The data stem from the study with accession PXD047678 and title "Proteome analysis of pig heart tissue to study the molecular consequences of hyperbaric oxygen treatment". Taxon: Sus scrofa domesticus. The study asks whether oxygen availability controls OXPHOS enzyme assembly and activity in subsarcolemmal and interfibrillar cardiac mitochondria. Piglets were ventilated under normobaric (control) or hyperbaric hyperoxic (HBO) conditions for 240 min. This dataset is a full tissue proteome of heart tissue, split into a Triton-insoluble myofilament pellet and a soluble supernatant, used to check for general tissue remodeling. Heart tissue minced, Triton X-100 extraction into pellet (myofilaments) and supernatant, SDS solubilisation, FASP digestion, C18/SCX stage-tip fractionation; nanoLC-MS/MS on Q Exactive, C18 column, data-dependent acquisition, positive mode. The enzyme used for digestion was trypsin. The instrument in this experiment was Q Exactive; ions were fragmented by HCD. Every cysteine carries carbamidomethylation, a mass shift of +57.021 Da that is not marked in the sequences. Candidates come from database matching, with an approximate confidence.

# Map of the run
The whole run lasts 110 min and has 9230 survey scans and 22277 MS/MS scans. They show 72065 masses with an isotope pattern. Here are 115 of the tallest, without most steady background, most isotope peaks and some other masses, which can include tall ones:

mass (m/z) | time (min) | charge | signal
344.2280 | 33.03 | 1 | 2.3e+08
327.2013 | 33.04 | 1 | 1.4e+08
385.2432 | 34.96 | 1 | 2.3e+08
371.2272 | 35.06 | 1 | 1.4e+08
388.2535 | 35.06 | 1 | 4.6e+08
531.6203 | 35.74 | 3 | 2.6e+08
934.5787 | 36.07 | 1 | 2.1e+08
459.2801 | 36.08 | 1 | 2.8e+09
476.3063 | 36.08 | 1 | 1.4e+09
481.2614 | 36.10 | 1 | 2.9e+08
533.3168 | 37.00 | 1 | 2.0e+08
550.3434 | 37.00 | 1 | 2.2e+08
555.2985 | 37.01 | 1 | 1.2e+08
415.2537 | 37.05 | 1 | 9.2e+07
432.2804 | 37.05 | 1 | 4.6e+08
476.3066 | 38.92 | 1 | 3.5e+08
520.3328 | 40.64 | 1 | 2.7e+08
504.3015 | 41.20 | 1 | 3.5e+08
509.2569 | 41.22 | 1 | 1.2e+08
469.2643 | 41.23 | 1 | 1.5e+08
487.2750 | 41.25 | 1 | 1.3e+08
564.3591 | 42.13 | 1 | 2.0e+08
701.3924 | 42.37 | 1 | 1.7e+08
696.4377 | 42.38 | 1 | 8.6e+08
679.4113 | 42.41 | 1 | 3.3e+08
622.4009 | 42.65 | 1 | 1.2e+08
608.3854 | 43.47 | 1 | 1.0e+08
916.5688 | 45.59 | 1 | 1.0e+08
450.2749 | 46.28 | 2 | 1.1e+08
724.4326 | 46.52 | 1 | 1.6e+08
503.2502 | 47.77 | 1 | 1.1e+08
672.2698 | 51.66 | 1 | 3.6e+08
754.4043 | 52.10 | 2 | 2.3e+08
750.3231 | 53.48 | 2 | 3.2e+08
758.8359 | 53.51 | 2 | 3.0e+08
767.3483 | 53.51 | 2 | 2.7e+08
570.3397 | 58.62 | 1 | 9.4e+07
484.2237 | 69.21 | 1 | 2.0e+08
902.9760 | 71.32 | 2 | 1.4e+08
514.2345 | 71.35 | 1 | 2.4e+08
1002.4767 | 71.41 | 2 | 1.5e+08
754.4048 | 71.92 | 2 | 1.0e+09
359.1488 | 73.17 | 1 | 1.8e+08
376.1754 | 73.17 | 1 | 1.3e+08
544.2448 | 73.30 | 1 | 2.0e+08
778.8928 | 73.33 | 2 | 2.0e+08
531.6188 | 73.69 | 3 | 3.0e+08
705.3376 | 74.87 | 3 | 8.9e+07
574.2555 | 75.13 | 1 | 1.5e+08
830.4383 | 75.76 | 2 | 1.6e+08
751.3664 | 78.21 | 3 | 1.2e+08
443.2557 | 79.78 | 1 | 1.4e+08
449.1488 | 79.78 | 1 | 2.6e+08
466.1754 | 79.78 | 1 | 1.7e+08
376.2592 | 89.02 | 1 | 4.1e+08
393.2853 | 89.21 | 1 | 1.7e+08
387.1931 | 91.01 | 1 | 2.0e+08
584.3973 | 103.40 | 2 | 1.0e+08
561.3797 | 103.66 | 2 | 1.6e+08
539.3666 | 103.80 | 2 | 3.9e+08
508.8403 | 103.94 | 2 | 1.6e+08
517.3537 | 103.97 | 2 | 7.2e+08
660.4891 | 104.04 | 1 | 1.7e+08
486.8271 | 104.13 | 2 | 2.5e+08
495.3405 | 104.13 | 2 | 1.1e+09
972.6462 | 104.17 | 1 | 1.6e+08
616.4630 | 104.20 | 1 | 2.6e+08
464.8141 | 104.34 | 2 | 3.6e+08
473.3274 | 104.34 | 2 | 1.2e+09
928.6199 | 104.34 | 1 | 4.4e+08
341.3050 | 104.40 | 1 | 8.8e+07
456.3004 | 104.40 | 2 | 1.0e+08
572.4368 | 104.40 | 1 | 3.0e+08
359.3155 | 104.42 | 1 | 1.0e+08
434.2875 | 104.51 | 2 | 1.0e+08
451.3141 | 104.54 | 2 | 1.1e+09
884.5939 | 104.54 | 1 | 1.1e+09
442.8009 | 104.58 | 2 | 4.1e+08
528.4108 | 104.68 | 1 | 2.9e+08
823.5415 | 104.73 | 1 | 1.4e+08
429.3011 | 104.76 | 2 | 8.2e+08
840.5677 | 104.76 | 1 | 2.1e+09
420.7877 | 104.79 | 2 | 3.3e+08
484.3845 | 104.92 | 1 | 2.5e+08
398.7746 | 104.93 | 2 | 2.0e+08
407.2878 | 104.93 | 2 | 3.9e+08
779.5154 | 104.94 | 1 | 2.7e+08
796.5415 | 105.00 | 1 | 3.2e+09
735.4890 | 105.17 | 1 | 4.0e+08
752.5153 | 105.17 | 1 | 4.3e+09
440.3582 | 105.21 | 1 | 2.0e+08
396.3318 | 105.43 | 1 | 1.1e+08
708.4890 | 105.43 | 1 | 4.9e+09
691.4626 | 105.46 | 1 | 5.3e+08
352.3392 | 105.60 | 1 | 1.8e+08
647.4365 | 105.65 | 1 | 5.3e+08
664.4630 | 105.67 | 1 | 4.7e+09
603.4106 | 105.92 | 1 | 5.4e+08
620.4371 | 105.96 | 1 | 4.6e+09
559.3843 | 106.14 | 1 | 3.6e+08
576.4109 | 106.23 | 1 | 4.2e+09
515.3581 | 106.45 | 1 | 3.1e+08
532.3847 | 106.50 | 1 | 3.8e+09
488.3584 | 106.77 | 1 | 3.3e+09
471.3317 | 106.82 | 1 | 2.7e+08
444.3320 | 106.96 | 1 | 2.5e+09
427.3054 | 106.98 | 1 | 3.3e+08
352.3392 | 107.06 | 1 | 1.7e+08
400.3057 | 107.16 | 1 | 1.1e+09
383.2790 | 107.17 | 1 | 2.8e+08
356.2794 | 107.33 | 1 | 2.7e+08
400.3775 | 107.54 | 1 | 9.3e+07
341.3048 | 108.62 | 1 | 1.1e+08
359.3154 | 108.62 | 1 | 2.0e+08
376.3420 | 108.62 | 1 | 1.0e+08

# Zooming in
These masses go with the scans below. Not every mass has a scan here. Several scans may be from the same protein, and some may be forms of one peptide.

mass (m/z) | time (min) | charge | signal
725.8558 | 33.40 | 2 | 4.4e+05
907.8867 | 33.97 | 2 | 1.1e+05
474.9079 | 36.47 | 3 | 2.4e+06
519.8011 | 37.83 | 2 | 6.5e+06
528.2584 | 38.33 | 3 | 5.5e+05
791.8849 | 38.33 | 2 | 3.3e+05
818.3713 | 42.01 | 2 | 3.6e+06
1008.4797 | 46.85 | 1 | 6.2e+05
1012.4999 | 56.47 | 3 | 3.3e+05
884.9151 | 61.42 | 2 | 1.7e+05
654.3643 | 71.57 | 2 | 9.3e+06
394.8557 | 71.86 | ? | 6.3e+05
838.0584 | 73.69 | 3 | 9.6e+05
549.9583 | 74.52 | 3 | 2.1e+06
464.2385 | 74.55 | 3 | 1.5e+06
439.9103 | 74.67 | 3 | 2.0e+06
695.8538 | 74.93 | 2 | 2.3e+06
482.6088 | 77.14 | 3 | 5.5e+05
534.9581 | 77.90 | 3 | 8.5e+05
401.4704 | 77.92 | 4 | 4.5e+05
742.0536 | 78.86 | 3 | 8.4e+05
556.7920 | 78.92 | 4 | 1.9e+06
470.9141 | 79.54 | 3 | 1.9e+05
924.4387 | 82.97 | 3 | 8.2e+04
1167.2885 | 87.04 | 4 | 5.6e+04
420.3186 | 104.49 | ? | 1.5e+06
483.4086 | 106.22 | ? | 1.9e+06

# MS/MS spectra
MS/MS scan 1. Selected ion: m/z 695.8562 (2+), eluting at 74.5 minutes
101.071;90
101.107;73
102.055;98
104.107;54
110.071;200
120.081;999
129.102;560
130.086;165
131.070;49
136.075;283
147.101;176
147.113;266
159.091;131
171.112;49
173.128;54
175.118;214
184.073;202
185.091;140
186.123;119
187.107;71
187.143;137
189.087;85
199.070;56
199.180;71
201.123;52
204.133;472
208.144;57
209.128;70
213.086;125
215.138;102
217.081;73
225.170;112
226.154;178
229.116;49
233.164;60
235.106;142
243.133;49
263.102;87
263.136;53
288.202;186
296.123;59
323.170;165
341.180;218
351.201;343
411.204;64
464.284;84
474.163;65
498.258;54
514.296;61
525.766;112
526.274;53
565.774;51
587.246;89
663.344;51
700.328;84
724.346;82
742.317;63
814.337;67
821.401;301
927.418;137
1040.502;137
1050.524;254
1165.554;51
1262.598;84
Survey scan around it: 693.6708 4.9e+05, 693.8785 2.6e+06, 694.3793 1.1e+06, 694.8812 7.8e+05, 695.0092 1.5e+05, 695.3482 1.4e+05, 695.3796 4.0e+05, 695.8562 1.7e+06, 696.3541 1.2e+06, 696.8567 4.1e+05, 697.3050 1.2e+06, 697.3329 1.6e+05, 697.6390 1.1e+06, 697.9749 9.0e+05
Best hit: KPDPSECLLFGK
Chance of being right: 99%
Other possibilities: none
Protein: Branched-chain-amino-acid aminotransferase, mitochondrial (BCAT2, A0A8D1P2D0)
Peak labels:
ion	m/z
y(1)	147.11
y(2)	204.13
y(3)	351.20
y(4)	464.28
y(9)	1050.52
y(9) 2+	525.77
y(10)	1165.55
y(11)	1262.60
b(2)	226.15
b(3)	341.18
b(7)	814.34
b(8)	927.42
b(9)	1040.50
y(1)-H2O	129.10
y(1)-NH3	130.09
y(2)-H2O	186.12
y(2)-NH3	187.11
b(2)-H2O	208.14
b(2)-NH3	209.13
b(3)-H2O	323.17
a(1)	101.11
int. PS	185.09
int. SE-CO	189.09
int. SE-H2O	199.07
int. PD	213.09
int. SE	217.08
int. PSEC	474.16
int. PSECL	587.25
int. PSECLL	700.33
E immonium	102.06
F immonium	120.08

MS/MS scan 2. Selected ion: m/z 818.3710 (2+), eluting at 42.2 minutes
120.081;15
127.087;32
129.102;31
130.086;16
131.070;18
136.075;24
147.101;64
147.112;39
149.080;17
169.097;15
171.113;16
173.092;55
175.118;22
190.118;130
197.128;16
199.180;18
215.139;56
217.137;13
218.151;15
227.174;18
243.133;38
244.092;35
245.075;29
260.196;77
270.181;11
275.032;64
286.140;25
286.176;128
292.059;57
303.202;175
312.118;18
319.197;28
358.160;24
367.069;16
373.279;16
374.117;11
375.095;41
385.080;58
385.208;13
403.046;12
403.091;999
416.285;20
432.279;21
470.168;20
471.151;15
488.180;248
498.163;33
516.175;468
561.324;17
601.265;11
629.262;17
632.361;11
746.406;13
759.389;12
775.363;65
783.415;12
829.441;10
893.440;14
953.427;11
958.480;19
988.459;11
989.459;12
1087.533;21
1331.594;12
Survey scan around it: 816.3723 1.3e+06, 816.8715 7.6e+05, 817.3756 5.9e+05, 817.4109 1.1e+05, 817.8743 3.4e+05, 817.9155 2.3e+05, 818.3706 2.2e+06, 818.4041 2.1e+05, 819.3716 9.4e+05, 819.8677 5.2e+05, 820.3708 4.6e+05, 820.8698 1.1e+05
Best hit: LEEEEEMNAELTAK
Chance of being right: 90%
Other possibilities: none
Protein: a variant or close relative of Myosin-7 (MYH7, P79293)
Peak labels:
ion	m/z
y(1)	147.11
y(2)	218.15
y(3)	319.20
y(4)	432.28
y(5)	561.32
y(6)	632.36
y(7)	746.41
b(2)	243.13
y(1)-H2O	129.10
y(1)-NH3	130.09
y(9)-NH3	989.46
a(2)	215.14

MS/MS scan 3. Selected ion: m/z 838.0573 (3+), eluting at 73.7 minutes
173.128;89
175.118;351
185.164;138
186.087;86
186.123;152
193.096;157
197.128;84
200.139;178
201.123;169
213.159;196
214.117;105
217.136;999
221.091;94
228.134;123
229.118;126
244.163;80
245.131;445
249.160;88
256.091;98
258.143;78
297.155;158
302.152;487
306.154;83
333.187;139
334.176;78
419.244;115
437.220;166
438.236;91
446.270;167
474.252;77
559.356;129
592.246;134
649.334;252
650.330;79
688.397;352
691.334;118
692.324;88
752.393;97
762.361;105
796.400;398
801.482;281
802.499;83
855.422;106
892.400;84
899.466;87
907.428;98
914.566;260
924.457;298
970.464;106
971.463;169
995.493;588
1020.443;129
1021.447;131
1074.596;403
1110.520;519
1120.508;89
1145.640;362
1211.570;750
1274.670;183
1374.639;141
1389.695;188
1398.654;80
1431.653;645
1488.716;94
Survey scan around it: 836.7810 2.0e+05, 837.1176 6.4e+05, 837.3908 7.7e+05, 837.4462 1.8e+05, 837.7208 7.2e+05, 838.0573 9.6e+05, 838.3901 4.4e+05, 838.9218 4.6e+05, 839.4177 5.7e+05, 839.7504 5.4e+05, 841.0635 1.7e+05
Best hit: KM[Oxidation]EADLSQLQTEVEEAVQECR with an M+3 precursor
Chance of being right: 25%
Other possibilities: EASGGQM[Oxidation]RSTCWRWWTSRPR with an M+1 precursor - 5%
Different peptides fit this precursor.
Protein: Myosin-7 (MYH7, P79293), if the peptide is right
Peak labels (top candidate):
ion	m/z
y(1)	175.12
y(4)	592.25
y(6)	762.36
y(8)	1020.44
b(8)-CH4SO	855.42
y(8) M+1	1021.45

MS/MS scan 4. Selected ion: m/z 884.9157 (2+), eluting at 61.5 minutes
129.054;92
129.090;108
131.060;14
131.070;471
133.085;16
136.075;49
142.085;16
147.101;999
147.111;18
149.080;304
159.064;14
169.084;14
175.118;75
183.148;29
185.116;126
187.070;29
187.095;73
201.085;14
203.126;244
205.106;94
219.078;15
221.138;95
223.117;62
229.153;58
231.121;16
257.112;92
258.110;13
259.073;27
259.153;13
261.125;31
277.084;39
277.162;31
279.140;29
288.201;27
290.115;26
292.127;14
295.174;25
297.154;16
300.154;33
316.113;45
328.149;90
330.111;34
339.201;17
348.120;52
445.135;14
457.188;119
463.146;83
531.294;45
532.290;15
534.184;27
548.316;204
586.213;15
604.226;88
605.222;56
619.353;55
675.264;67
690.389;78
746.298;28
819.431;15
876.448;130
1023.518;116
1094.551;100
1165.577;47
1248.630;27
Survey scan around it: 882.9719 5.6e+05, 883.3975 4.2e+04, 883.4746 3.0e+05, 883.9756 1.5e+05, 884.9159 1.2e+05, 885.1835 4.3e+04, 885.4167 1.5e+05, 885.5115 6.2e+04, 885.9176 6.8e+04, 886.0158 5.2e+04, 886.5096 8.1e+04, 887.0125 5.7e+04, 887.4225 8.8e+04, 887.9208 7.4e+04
Best hit: [Acetyl]-VDAEM[Oxidation]AAFGEAAPYLR
Chance of being right: 99%
Other possibilities: none
Protein: Myosin-7 (MYH7, P79293)
Peak labels:
ion	m/z
y(1)	175.12
y(2)	288.20
y(4)	548.32
y(5)	619.35
y(6)	690.39
y(7)	819.43
y(8)	876.45
y(9)	1023.52
y(10)	1094.55
b(1)	142.09
b(2)	257.11
b(3)	328.15
b(4)	457.19
b(5)	604.23
b(6)	675.26
b(7)	746.30
y(4)-NH3	531.29
y(12)-CH4SO	1248.63
b(5)-H2O	586.21
a(3)	300.15
int. M[Oxidation]AA	290.12
int. DAE	316.11
int. AEM[Oxidation]-H2O	330.11
int. AEM[Oxidation]	348.12
int. DAEM[Oxidation]	463.15
Y immonium	136.08

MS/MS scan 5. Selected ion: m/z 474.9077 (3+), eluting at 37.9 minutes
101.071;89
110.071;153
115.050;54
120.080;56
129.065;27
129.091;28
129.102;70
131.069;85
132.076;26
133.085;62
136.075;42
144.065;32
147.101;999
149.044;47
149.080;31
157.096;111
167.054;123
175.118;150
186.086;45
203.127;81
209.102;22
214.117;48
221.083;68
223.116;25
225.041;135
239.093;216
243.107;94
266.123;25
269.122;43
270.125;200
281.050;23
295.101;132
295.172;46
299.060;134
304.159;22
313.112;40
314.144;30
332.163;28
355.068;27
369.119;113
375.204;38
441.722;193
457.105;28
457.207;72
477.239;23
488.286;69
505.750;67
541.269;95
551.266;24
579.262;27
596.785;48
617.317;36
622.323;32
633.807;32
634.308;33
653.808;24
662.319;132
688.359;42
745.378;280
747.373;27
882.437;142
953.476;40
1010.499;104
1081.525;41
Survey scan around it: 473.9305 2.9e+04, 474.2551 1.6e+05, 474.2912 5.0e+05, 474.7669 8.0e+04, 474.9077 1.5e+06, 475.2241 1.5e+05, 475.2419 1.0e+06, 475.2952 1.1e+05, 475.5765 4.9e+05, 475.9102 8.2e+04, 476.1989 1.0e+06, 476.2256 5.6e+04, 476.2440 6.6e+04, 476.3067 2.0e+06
Best hit: VGGQAGAHGAEALER
Chance of being right: 99%
Other possibilities: none
Protein: Hemoglobin subunit alpha (HBA, P01965) (or a close relative)
Peak labels:
ion	m/z
y(1)	175.12
y(2)	304.16
y(5)	617.32
y(6)	688.36
y(7)	745.38
y(8)	882.44
y(8) 2+	441.72
y(9)	953.48
y(9) 2+	477.24
y(10)	1010.50
y(10) 2+	505.75
y(11)	1081.53
y(13) 2+	633.81
y(14) 2+	662.32
b(2)	157.10
b(3)	214.12
b(7)	541.27
y(12)-NH3 2+	596.79
y(14)-NH3 2+	653.81
b(13)-H2O 2+	551.27
a(2)	129.10
int. GGQ	243.11
int. GAH	266.12
int. GGQA	314.14
Q immonium	101.07
H immonium	110.07
y(13) 2+ M+1	634.31

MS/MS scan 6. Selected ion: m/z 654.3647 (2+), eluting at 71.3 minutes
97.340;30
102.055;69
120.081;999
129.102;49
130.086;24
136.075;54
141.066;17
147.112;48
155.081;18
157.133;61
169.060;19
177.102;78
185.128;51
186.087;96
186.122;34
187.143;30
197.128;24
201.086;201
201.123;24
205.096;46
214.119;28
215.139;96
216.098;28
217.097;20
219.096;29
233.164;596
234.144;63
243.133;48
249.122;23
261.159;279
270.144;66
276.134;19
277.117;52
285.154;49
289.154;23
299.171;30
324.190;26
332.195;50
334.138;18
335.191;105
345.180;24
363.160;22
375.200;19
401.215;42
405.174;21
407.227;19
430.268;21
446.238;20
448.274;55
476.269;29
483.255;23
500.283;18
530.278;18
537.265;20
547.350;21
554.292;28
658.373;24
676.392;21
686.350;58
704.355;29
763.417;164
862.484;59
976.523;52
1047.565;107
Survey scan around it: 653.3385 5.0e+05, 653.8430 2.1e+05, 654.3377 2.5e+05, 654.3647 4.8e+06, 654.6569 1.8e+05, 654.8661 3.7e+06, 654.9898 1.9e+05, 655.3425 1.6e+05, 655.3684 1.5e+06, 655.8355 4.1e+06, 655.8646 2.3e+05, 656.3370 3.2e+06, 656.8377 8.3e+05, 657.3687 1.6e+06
Best hit: FLANVST[Formyl]VLTSK
Chance of being right: 80%
Other possibilities: FLANVS[Formyl]TVLTSK - 10%
The doubt is over which residue is modified.
Protein: Hemoglobin subunit alpha (HBA, P01965) (or a close relative)
Peak labels (top candidate):
ion	m/z
y(1)	147.11
y(2)	234.14
y(3)	335.19
y(4)	448.27
y(6)	676.39
y(7)	763.42
y(8)	862.48
y(9)	976.52
y(10)	1047.57
b(2)	261.16
b(3)	332.20
b(4)	446.24
y(1)-H2O	129.10
y(1)-NH3	130.09
y(4)-H2O	430.27
y(6)-H2O	658.37
a(2)	233.16
int. LA-CO	157.13
int. LA	185.13
int. AN	186.09
int. NV-CO	186.12
int. LT-CO	187.14
int. LT-H2O	197.13
int. NV	214.12
int. LT	215.14
int. ANV	285.15
int. LAN	299.17
F immonium	120.08

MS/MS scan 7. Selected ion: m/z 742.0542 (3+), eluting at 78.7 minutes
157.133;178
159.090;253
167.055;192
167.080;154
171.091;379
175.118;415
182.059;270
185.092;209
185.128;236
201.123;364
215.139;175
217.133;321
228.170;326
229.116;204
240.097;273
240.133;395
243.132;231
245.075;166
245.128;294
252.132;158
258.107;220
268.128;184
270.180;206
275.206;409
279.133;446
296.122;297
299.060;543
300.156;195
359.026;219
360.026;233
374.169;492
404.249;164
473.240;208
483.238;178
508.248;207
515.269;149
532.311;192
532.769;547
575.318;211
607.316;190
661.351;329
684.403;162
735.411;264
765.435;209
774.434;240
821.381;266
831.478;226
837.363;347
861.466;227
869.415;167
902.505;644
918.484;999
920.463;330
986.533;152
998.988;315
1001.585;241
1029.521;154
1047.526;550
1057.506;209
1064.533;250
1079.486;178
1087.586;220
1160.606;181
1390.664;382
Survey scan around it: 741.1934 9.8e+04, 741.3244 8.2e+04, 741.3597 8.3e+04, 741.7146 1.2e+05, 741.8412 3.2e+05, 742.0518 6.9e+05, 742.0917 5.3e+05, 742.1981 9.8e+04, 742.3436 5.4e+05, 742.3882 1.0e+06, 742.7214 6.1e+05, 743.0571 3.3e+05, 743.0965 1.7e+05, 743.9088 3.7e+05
Best hit: VKLEQHVDDLEGSLEQEKK
Chance of being right: 99%
Other possibilities: none
Protein: Myosin-7 (MYH7, P79293)
Peak labels:
ion	m/z
y(2)	275.21
y(3)	404.25
y(4)	532.31
y(5)	661.35
y(6)	774.43
y(7)	861.47
y(8)	918.48
y(9)	1047.53
y(10)	1160.61
y(12)	1390.66
y(17) 2+	998.99
b(2)	228.17
b(6)	735.41
b(9)	1064.53
b(9) 2+	532.77
y(9)-H2O	1029.52
y(15)-NH3 2+	869.42
int. LEG	300.16
int. LEQH	508.25

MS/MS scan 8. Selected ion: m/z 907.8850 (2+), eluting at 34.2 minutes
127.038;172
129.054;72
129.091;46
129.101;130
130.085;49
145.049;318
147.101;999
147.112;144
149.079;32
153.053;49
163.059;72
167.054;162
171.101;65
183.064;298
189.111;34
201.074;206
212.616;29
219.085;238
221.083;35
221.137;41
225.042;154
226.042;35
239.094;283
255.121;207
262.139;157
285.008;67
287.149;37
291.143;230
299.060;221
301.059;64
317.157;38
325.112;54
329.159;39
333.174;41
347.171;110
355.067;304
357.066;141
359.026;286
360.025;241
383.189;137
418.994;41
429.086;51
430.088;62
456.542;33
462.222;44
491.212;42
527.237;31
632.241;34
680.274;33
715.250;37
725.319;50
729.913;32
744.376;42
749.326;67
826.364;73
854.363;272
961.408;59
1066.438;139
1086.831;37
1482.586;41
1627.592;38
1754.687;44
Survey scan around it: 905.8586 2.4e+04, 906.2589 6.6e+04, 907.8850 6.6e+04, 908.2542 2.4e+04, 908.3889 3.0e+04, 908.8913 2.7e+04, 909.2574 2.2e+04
Best hit: [Gln->pyro-Glu]-QREEQAEPDGTEEADK
Chance of being right: 90%
Other possibilities: none
Protein: Myosin-7 (MYH7, P79293)
Peak labels:
ion	m/z
y(1)	147.11
y(2)	262.14
y(3)	333.17
y(4)	462.22
y(7)	749.33
y(9)	961.41
b(6)	725.32
b(7)	854.36
b(9)	1066.44
b(13)	1482.59
y(1)-H2O	129.10
y(1)-NH3	130.09
a(7)	826.36

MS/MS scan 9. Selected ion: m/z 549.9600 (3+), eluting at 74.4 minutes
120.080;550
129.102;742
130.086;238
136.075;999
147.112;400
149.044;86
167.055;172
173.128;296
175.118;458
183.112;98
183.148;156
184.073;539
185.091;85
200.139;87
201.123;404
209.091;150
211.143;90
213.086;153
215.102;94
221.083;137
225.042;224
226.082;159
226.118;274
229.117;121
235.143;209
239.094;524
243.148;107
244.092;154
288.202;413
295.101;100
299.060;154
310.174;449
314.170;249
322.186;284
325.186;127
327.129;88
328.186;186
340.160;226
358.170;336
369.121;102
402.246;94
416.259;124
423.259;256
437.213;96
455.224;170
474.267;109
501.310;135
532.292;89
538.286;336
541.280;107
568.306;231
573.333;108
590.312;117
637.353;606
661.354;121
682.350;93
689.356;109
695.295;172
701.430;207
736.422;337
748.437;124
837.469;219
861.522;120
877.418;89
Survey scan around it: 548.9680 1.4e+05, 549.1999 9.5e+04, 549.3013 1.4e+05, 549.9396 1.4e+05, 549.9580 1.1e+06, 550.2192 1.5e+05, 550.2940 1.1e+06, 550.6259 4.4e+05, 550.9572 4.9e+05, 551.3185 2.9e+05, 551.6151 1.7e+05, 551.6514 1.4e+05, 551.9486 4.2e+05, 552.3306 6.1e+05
Best hit: NKDPLNETVVDLYK
Chance of being right: 99%
Other possibilities: none
Protein: Myosin-7 (MYH7, P79293)
Peak labels:
ion	m/z
y(1)	147.11
y(2)	310.17
y(3)	423.26
y(4)	538.29
y(5)	637.35
y(6)	736.42
y(7)	837.47
b(3)	358.17
b(4)	455.22
b(5)	568.31
b(6)	682.35
y(1)-H2O	129.10
y(1)-NH3	130.09
b(2)-NH3	226.12
b(3)-H2O	340.16
b(4)-H2O	437.21
int. VVD	314.17
int. PLN	325.19
int. VDL	328.19
Y immonium	136.08

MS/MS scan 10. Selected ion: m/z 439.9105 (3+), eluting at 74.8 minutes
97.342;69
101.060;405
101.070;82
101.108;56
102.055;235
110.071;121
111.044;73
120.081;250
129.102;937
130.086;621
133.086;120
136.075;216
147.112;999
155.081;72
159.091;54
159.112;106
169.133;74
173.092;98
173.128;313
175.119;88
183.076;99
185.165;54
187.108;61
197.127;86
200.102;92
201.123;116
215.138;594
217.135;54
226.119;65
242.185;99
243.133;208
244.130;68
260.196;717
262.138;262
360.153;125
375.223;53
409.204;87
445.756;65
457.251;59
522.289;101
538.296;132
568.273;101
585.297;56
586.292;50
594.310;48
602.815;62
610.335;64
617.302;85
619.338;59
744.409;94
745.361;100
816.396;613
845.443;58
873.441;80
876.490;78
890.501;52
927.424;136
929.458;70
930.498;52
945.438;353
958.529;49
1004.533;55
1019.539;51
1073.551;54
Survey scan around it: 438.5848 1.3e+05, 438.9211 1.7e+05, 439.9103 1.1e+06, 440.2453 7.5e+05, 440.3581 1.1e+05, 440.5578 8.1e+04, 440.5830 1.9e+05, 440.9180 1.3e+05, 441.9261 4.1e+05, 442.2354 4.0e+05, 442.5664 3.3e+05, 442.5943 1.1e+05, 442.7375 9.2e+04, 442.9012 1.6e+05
Best hit: LEAQTRPFDLK
Chance of being right: 99%
Other possibilities: none
Protein: Myosin-7 (MYH7, P79293)
Peak labels:
ion	m/z
y(1)	147.11
y(2)	260.20
y(3)	375.22
y(4)	522.29
y(5)	619.34
y(7)	876.49
y(9) 2+	538.30
y(10) 2+	602.82
b(2)	243.13
y(1)-H2O	129.10
y(1)-NH3	130.09
y(2)-H2O	242.19
y(10)-NH3 2+	594.31
a(2)	215.14
int. PFD	360.15
int. AQTR	457.25
Q immonium	101.07
K immonium	101.11
E immonium	102.06
F immonium	120.08

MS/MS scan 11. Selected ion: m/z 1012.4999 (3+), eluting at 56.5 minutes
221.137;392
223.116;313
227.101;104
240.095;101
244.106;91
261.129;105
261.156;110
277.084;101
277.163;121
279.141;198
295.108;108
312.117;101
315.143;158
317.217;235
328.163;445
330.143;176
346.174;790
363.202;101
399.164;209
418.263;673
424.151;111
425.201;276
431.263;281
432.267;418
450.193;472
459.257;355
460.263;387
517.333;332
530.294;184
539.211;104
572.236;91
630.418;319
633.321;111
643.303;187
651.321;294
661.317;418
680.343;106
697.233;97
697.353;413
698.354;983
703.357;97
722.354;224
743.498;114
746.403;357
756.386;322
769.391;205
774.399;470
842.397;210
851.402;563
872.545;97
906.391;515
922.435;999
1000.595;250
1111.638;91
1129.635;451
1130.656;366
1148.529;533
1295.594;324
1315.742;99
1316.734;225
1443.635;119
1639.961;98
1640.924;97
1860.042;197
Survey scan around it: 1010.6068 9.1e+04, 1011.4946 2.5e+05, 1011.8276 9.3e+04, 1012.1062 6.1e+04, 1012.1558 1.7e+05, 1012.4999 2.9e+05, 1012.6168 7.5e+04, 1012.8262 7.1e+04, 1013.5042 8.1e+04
Best hit: Q[Deamidated]FAAIHAEAPEFMEM[Oxidation]SVEQEILVTGIK
Chance of being right: 50%
Other possibilities: Q[Deamidated]FAAIHAEAPEFM[Oxidation]EMSVEQEILVTGIK - 25%; QFAAIHAEAPEFM[Oxidation]EMSVEQEILVTGIK with an M+1 precursor - 15%
Protein: ATP synthase subunit beta (ATP5F1B, K7GLT8)
Peak labels (top candidate):
ion	m/z
y(3)	317.22
y(4)	418.26
y(5)	517.33
y(6)	630.42
y(7)	743.50
y(8)	872.55
y(9)	1000.60
y(10)	1129.64
y(12)	1315.74
y(10)-H2O	1111.64
b(3)-H2O	330.14
b(6)-H2O	651.32
b(7)-H2O	722.35
b(8)-H2O	851.40
b(9)-H2O	922.44
b(11)-H2O	1148.53
b(12)-H2O	1295.59

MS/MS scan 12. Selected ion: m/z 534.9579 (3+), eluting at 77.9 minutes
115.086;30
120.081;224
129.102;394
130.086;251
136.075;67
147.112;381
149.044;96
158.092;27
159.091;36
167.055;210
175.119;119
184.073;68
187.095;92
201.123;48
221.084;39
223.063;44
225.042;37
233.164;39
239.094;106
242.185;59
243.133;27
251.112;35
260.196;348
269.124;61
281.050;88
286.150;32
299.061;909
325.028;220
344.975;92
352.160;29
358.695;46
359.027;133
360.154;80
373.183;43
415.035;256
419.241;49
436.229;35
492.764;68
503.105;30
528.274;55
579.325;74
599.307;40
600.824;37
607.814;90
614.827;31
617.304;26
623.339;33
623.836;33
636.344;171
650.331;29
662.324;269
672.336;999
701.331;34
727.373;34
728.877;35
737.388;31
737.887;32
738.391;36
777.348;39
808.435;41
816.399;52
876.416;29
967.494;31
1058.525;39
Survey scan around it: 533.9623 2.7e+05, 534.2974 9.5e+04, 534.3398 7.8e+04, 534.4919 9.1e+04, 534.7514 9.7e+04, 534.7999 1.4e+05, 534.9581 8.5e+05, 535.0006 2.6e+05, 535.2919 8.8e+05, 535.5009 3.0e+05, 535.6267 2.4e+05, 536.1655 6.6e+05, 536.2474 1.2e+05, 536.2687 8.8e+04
Compared with scan 10, this peptide measures about 285.14 Da heavier. Recurring here: scan 10's y(1) and y(2). Moved by the same mass: scan 10's b(2) to 528.27 (b(4) here).
Best hit: ERLEAQTRPFDLK
Chance of being right: 99%
Other possibilities: none
Protein: Myosin-7 (MYH7, P79293)
Peak labels:
ion	m/z
y(1)	147.11
y(2)	260.20
b(2)	286.15
b(4)	528.27
b(5)	599.31
b(6)	727.37
b(8) 2+	492.76
b(10) 2+	614.83
b(11) 2+	672.34
b(12) 2+	728.88
y(1)-H2O	129.10
y(1)-NH3	130.09
y(2)-H2O	242.19
b(2)-NH3	269.12
b(8)-NH3	967.49
int. PFD	360.15
F immonium	120.08

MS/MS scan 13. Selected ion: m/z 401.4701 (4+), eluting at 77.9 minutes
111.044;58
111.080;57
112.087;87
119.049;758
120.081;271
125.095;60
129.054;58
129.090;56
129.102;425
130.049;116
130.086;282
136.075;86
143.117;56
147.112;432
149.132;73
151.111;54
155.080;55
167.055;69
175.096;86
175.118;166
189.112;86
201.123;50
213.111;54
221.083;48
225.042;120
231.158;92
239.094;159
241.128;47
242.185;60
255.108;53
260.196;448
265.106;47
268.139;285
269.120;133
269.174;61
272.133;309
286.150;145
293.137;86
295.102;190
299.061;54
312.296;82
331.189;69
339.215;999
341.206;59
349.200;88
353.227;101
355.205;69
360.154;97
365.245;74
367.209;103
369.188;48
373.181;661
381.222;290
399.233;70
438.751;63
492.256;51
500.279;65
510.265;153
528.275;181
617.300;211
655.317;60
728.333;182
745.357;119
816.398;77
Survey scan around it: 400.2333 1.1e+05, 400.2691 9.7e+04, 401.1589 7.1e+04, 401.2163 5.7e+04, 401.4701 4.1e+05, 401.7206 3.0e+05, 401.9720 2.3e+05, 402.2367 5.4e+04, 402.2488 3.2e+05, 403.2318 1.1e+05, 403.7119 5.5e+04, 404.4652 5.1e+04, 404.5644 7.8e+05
Same neutral mass as scan 12, in a different charge state and at about the same time. Shared peaks include scan 12's b(2), b(4), y(1) and y(2).
Best hit: ERLEAQTRPFDLK
Chance of being right: 99%
Other possibilities: none
Protein: Myosin-7 (MYH7, P79293)
Peak labels:
ion	m/z
y(1)	147.11
y(2)	260.20
y(7) 2+	438.75
b(2)	286.15
b(3)	399.23
b(4)	528.28
y(1)-H2O	129.10
y(1)-NH3	130.09
y(2)-H2O	242.19
b(2)-H2O	268.14
b(2)-NH3	269.12
b(3)-H2O	381.22
b(4)-H2O	510.27
a(4)	500.28
int. TRP	355.21
int. PFD	360.15
R-NH3 immonium	112.09
F immonium	120.08

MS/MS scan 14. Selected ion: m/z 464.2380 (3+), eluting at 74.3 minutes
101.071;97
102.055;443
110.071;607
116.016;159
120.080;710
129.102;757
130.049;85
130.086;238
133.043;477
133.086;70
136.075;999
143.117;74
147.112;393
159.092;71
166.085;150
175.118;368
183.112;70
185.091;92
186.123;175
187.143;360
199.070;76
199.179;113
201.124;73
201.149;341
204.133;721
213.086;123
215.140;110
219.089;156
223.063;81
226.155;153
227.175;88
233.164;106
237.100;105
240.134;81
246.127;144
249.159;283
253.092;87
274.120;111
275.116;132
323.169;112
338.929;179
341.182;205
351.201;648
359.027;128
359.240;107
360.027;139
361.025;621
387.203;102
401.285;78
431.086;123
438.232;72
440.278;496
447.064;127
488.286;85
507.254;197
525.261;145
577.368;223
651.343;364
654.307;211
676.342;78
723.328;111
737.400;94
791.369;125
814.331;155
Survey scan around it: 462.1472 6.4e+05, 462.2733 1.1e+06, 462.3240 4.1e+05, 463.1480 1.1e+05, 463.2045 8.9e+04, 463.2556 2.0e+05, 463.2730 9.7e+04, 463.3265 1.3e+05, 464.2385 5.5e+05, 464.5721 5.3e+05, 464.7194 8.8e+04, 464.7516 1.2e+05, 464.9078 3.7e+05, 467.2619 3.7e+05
Same neutral mass as scan 1, in a different charge state and at about the same time. The peaks in common include that scan's b(2), b(3), b(7), y(1), y(2) and y(3).
Best hit: KPDPSECLLFGK
Chance of being right: 99%
Other possibilities: none
Protein: Branched-chain-amino-acid aminotransferase, mitochondrial (BCAT2, A0A8D1P2D0)
Peak labels:
ion	m/z
y(1)	147.11
y(2)	204.13
y(3)	351.20
y(5)	577.37
y(6)	737.40
b(2)	226.16
b(3)	341.18
b(4)	438.23
b(5)	525.26
b(6)	654.31
b(7)	814.33
y(1)-H2O	129.10
y(1)-NH3	130.09
y(2)-H2O	186.12
b(3)-H2O	323.17
b(5)-H2O	507.25
int. CLL	387.20
E immonium	102.06
F immonium	120.08
C(cam) immonium	133.04

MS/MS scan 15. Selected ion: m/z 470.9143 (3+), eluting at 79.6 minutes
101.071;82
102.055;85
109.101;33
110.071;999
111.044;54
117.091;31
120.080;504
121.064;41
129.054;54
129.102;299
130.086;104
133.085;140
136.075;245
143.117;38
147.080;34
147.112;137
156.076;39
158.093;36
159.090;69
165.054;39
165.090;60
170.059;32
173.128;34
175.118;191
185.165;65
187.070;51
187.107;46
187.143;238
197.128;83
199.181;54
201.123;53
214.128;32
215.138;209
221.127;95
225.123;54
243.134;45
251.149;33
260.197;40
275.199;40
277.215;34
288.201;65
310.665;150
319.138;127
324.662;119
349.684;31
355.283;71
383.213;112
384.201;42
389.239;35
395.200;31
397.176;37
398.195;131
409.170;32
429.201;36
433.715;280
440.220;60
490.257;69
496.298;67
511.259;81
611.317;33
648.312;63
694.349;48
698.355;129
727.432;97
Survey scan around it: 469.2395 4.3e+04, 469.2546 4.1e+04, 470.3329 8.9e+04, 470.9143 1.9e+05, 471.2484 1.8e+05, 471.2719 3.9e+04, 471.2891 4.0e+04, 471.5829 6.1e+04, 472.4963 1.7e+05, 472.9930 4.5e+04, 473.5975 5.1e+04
Best hit: GRPEAHFALIHY
Chance of being right: 99%
Other possibilities: none
Protein: Myosin-7 (MYH7, P79293)
Peak labels:
ion	m/z
y(2)	319.14
b(2)	214.13
b(4)	440.22
b(5)	511.26
b(6)	648.31
b(6) 2+	324.66
b(7) 2+	398.20
b(8) 2+	433.72
b(9) 2+	490.26
int. IH	251.15
E immonium	102.06
H immonium	110.07
F immonium	120.08
Y immonium	136.08

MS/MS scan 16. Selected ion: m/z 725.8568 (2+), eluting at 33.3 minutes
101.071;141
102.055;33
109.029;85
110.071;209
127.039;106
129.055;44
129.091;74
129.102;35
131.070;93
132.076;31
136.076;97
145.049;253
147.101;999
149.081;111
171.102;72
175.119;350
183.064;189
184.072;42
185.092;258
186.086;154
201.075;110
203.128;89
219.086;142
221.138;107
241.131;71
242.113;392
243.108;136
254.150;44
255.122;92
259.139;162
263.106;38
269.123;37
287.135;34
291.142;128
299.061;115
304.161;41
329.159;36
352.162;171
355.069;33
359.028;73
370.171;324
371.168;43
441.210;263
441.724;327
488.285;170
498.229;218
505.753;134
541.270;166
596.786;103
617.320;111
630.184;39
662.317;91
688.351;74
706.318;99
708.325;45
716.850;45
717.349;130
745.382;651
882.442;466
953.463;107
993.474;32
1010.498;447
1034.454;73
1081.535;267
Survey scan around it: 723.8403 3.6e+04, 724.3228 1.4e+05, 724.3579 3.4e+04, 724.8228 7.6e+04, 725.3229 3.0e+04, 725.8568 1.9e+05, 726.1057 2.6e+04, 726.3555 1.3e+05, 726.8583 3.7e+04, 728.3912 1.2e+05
Against scan 5, the neutral mass is about 28.00 Da heavier. The peaks in common include that scan's y(6), y(7), y(8), y(8) 2+, y(10), y(10) 2+, y(11) and y(14) 2+. Shifted by that mass: that scan's b(2) to 185.09, b(3) to 242.11.
Best hit: [Formyl]-VGGQAGAHGAEALER
Chance of being right: 90%
Other possibilities: none
Protein: Hemoglobin subunit alpha (HBA, P01965) (or a close relative)
Peak labels:
ion	m/z
y(1)	175.12
y(2)	304.16
y(4)	488.29
y(5)	617.32
y(6)	688.35
y(7)	745.38
y(8)	882.44
y(8) 2+	441.72
y(10)	1010.50
y(10) 2+	505.75
y(11)	1081.54
y(11) 2+	541.27
y(14) 2+	662.32
b(2)	185.09
b(3)	242.11
b(4)	370.17
b(5)	441.21
b(6)	498.23
b(8)	706.32
b(12)	1034.45
y(2)-NH3	287.14
y(10)-NH3	993.47
y(12)-NH3 2+	596.79
b(4)-H2O	352.16
precursor-H2O 2+	716.85
precursor-NH3 2+	717.35
int. GQ	186.09
int. GGQ	243.11
Q immonium	101.07
E immonium	102.06
H immonium	110.07

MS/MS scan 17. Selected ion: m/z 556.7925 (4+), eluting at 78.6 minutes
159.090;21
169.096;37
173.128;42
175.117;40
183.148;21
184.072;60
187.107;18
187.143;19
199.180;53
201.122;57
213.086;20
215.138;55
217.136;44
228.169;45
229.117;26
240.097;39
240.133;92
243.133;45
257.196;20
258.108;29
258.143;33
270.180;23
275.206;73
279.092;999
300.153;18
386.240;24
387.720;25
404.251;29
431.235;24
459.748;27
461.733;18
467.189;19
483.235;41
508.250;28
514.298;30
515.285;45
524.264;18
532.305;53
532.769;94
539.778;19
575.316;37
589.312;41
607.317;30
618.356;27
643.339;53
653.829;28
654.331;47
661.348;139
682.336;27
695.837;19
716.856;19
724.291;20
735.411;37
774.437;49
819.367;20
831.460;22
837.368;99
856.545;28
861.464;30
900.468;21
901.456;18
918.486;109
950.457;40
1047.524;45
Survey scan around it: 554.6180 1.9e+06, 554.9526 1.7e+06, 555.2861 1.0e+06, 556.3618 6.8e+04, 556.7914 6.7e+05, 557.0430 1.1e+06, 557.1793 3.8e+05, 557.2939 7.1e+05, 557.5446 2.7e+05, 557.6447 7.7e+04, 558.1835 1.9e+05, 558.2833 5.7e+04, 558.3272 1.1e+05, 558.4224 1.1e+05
Same neutral mass as scan 7, in a different charge state and at about the same time. The peaks in common include scan 7's y(2), y(3), y(4), y(5), y(6), y(7), y(8) and y(9).
Best hit: VKLEQHVDDLEGSLEQEKK
Chance of being right: 99%
Other possibilities: none
Protein: Myosin-7 (MYH7, P79293)
Peak labels:
ion	m/z
y(2)	275.21
y(3)	404.25
y(4)	532.31
y(5)	661.35
y(6)	774.44
y(6) 2+	387.72
y(7)	861.46
y(7) 2+	431.24
y(8)	918.49
y(8) 2+	459.75
y(9)	1047.52
y(9) 2+	524.26
y(12) 2+	695.84
b(2)	228.17
b(6)	735.41
b(9) 2+	532.77
b(10) 2+	589.31
b(11) 2+	653.83
b(12) 2+	682.34
y(2)-H2O	257.20
y(3)-H2O	386.24
y(4)-H2O	514.30
y(4)-NH3	515.29
y(4)-NH3 2+	258.14
y(5)-H2O	643.34
y(8)-H2O	900.47
y(8)-NH3	901.46
b(13)-H2O 2+	716.86
int. LEG	300.15
int. HVDD	467.19
int. LEQH	508.25

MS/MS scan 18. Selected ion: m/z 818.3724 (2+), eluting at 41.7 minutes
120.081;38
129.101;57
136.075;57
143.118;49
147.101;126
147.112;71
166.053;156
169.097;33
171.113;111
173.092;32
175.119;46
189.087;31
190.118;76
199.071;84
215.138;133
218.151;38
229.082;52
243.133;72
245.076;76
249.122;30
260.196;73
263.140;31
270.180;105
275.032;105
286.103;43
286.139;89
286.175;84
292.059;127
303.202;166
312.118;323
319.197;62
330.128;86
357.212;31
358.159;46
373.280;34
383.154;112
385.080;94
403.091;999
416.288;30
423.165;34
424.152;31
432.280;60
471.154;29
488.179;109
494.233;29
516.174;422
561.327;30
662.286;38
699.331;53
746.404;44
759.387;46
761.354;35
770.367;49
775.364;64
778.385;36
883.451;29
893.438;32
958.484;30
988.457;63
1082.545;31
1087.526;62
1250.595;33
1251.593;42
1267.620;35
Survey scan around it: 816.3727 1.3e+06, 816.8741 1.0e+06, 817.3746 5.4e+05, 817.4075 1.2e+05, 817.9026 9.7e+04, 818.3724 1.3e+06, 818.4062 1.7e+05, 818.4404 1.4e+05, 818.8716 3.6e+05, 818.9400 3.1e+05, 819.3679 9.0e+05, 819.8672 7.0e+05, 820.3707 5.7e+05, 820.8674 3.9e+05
The same precursor as scan 2. The peaks in common include that scan's b(2), y(1), y(2), y(3), y(4), y(5) and y(7).
Best hit: LEEEEEMNAELTAK
Chance of being right: 90%
Other possibilities: none
Protein: a variant or close relative of Myosin-7 (MYH7, P79293)
Peak labels:
ion	m/z
y(1)	147.11
y(2)	218.15
y(3)	319.20
y(4)	432.28
y(5)	561.33
y(7)	746.40
b(2)	243.13
y(1)-H2O	129.10
a(2)	215.14

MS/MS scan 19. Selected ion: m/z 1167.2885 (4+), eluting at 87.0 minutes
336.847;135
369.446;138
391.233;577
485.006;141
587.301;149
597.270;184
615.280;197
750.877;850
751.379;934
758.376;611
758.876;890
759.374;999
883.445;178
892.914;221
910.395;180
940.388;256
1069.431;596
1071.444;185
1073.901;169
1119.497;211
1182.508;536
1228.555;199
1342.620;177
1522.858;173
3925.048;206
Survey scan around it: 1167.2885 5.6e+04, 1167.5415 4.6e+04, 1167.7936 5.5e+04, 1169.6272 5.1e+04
Best hit: EGIEWEFIDFGMDLQACIDLIEKPMGIMSILEEECMFPK with an M+2 precursor
Chance of being right: 35%
Other possibilities: EGIEWEFIDFGMDLQ[Deamidated]ACIDLIEKPMGIMSILEEECMFPK with an M+1 precursor - 25%
The 1 Da shift has two readings: isotope or deamidation.
Protein: Myosin-7 (MYH7, P79293), if the peptide is right
Peak labels (top candidate):
ion	m/z
y(3)	391.23
y(7)	940.39
y(8)	1069.43
y(9)	1182.51
b(5)	615.28
b(9)	1119.50
b(5)-H2O	597.27

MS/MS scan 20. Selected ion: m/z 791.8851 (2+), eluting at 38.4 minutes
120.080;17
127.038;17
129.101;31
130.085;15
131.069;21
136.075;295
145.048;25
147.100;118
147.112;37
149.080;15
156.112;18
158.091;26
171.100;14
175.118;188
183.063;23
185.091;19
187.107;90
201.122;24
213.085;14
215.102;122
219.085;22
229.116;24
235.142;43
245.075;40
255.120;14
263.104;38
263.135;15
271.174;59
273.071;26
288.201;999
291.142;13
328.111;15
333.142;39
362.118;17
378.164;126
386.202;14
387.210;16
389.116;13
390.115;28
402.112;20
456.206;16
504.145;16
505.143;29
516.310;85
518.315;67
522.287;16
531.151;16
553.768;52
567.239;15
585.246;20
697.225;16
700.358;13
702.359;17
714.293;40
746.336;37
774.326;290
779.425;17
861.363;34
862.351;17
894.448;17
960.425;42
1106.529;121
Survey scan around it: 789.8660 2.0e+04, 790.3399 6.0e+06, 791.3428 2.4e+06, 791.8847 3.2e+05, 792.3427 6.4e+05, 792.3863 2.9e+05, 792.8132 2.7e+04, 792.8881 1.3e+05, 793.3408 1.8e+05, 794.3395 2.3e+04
Best hit: DVYVPDDKEEFVK
Chance of being right: 99%
Other possibilities: none
Protein: Myosin-7 (MYH7, P79293)
Peak labels:
ion	m/z
y(1)	147.11
y(4)	522.29
y(6)	779.43
y(7)	894.45
y(9)	1106.53
y(9) 2+	553.77
b(2)	215.10
b(3)	378.16
y(1)-H2O	129.10
y(1)-NH3	130.09
a(2)	187.11
int. PDD	328.11
int. PDDK	456.21
int. PDDKE	585.25
int. PDDKEE	714.29
F immonium	120.08
Y immonium	136.08

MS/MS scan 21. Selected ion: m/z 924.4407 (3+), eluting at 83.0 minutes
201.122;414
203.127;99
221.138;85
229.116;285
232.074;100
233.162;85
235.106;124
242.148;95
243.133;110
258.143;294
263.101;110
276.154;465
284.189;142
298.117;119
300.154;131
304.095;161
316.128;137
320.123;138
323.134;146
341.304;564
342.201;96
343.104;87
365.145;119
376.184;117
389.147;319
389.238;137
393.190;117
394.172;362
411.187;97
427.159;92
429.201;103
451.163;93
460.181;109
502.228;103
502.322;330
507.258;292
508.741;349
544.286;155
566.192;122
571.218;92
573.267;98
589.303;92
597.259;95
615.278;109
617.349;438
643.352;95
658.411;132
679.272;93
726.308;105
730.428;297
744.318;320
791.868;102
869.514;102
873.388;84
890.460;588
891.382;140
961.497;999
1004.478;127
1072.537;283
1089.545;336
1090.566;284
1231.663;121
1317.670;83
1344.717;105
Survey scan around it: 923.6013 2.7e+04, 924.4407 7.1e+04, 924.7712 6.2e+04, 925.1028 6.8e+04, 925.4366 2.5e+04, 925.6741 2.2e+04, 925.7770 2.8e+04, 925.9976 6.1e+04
Best hit: EGIEWEFIDFGMDLQACIDLIEK
Chance of being right: 99%
Other possibilities: none
Protein: Myosin-7 (MYH7, P79293)
Peak labels:
ion	m/z
y(2)	276.15
y(3)	389.24
y(4)	502.32
y(5)	617.35
y(6)	730.43
y(7)	890.46
y(8)	961.50
y(9)	1089.55
y(11)	1317.67
b(3)	300.15
b(4)	429.20
b(5)	615.28
b(6)	744.32
b(7)	891.38
b(8)	1004.48
y(2)-H2O	258.14
y(9)-NH3	1072.54
b(4)-H2O	411.19
b(5)-H2O	597.26
b(6)-H2O	726.31
int. ID-CO	201.12
int. ID	229.12
int. AC	232.07
int. DF-CO	235.11
int. LQ	242.15
int. IE	243.13
int. DF	263.10
int. EW-H2O	298.12
int. GMD	304.10
int. EW	316.13
int. DFG	320.12
int. IDL	342.20
int. FID	376.18
int. CID	389.15
int. DFGM	451.16
int. ACID	460.18
int. CIDL	502.23

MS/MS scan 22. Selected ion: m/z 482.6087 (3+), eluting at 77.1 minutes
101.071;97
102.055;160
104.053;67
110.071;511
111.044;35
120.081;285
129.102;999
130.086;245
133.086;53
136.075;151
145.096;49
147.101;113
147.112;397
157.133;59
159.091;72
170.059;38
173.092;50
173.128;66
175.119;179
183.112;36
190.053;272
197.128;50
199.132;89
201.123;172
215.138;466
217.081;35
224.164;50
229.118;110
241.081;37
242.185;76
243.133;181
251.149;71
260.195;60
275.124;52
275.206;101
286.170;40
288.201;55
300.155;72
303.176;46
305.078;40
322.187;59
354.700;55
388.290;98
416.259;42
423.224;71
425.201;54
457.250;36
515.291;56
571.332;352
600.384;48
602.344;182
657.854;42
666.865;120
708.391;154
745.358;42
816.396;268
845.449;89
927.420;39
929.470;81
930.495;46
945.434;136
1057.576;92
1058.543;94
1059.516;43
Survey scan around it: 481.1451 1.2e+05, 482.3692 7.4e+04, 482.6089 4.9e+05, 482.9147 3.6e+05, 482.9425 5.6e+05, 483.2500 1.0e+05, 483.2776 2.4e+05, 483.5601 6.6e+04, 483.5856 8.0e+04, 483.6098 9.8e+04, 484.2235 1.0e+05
Against scan 10, this peptide measures about 128.09 Da heavier. The peaks in common include that scan's b(2) and y(1). Shifted by that mass, divided by the ion's charge: that scan's y(2) to 388.29 (y(3) here), y(9) 2+ to 602.34 (y(10) 2+ here), y(10) 2+ to 666.87 (y(11) 2+ here).
Best hit: LEAQTRPFDLKK
Chance of being right: 90%
Other possibilities: none
Protein: Myosin-7 (MYH7, P79293)
Peak labels:
ion	m/z
y(1)	147.11
y(2)	275.21
y(3)	388.29
y(10) 2+	602.34
y(11) 2+	666.87
b(2)	243.13
y(1)-H2O	129.10
y(1)-NH3	130.09
y(11)-H2O 2+	657.85
b(4)-NH3	425.20
a(2)	215.14
int. AQTR	457.25
Q immonium	101.07
E immonium	102.06
F immonium	120.08

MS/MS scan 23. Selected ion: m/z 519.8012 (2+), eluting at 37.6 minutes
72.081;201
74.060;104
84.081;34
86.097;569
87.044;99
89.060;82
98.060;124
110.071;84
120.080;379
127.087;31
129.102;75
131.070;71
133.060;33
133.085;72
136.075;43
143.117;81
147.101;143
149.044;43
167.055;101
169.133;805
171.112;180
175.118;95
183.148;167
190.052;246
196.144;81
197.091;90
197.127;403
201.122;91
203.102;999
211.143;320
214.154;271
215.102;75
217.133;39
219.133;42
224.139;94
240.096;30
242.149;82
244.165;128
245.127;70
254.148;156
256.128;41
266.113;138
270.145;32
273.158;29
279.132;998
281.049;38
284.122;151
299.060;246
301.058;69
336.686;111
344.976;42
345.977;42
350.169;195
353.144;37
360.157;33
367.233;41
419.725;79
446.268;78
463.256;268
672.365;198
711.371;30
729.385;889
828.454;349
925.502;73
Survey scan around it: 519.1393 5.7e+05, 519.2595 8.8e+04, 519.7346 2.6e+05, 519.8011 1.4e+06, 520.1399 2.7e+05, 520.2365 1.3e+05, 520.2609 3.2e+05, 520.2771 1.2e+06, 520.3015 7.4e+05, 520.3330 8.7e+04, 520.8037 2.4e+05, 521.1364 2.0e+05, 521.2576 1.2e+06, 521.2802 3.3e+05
Best hit: IPVGPETLGR
Chance of being right: 99%
Other possibilities: none
Protein: ATP synthase subunit beta (ATP5F1B, K7GLT8)
Peak labels:
ion	m/z
y(1)	175.12
y(4)	446.27
y(6)	672.37
y(6) 2+	336.69
y(7)	729.39
y(8)	828.45
y(9)	925.50
y(9) 2+	463.26
b(2)	211.14
b(4)	367.23
y(7)-H2O	711.37
a(2)	183.15
int. PVG	254.15
int. GPE-H2O	266.11
int. GPE	284.12
V immonium	72.08
T immonium	74.06
L/I immonium	86.10

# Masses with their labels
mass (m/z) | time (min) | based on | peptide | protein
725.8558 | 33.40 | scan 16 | [Formyl]-VGGQAGAHGAEALER | HBA (or a close relative)
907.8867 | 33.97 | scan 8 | [Gln->pyro-Glu]-QREEQAEPDGTEEADK | MYH7
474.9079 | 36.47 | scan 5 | VGGQAGAHGAEALER | HBA (or a close relative)
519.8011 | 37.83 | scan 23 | IPVGPETLGR | ATP5F1B
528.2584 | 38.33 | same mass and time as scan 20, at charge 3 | DVYVPDDKEEFVK | MYH7
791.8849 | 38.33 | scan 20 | DVYVPDDKEEFVK | MYH7
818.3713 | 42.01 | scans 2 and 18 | LEEEEEMNAELTAK | a variant or close relative of MYH7
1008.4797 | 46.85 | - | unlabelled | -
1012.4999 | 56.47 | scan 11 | Q[Deamidated]FAAIHAEAPEFMEM[Oxidation]SVEQEILVTGIK (modification uncertain) | ATP5F1B
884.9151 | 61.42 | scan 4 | [Acetyl]-VDAEM[Oxidation]AAFGEAAPYLR | MYH7
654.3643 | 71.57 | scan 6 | FLANVST[Formyl]VLTSK (site uncertain) | HBA (or a close relative)
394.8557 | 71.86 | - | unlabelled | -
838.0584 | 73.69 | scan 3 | KM[Oxidation]EADLSQLQTEVEEAVQECR with an M+3 precursor (only a guess) | MYH7, if the peptide is right
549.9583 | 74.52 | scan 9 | NKDPLNETVVDLYK | MYH7
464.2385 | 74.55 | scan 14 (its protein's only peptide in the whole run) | KPDPSECLLFGK | BCAT2 (rests on one peptide)
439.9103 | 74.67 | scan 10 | LEAQTRPFDLK | MYH7
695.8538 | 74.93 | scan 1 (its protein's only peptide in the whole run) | KPDPSECLLFGK | BCAT2 (rests on one peptide)
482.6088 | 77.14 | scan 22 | LEAQTRPFDLKK | MYH7
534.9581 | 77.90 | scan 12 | ERLEAQTRPFDLK | MYH7
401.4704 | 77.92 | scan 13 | ERLEAQTRPFDLK | MYH7
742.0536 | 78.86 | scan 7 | VKLEQHVDDLEGSLEQEKK | MYH7
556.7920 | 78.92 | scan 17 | VKLEQHVDDLEGSLEQEKK | MYH7
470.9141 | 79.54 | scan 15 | GRPEAHFALIHY | MYH7
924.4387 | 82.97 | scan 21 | EGIEWEFIDFGMDLQACIDLIEK | MYH7
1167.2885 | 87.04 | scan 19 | EGIEWEFIDFGMDLQACIDLIEKPMGIMSILEEECMFPK with an M+2 precursor (only a guess) | MYH7, if the peptide is right
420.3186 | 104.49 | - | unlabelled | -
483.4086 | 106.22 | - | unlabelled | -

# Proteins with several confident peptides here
- Scans 2, 4, 7, 8, 9, 10, 12, 13, 15, 17, 18, 20, 21 and 22: 11 peptides of Myosin-7 (MYH7, P79293) or of its close relatives. Scans 3 and 19 may belong here too.
- Scans 5, 6 and 16: 2 peptides of Hemoglobin subunit alpha (HBA, P01965). These scans cover residues 17-31 and 128-139 of its 141 residues.
- Scans 11 and 23: 2 peptides of ATP synthase subunit beta (ATP5F1B, K7GLT8). These scans cover residues 176-185 and 204-230 of its 570 residues.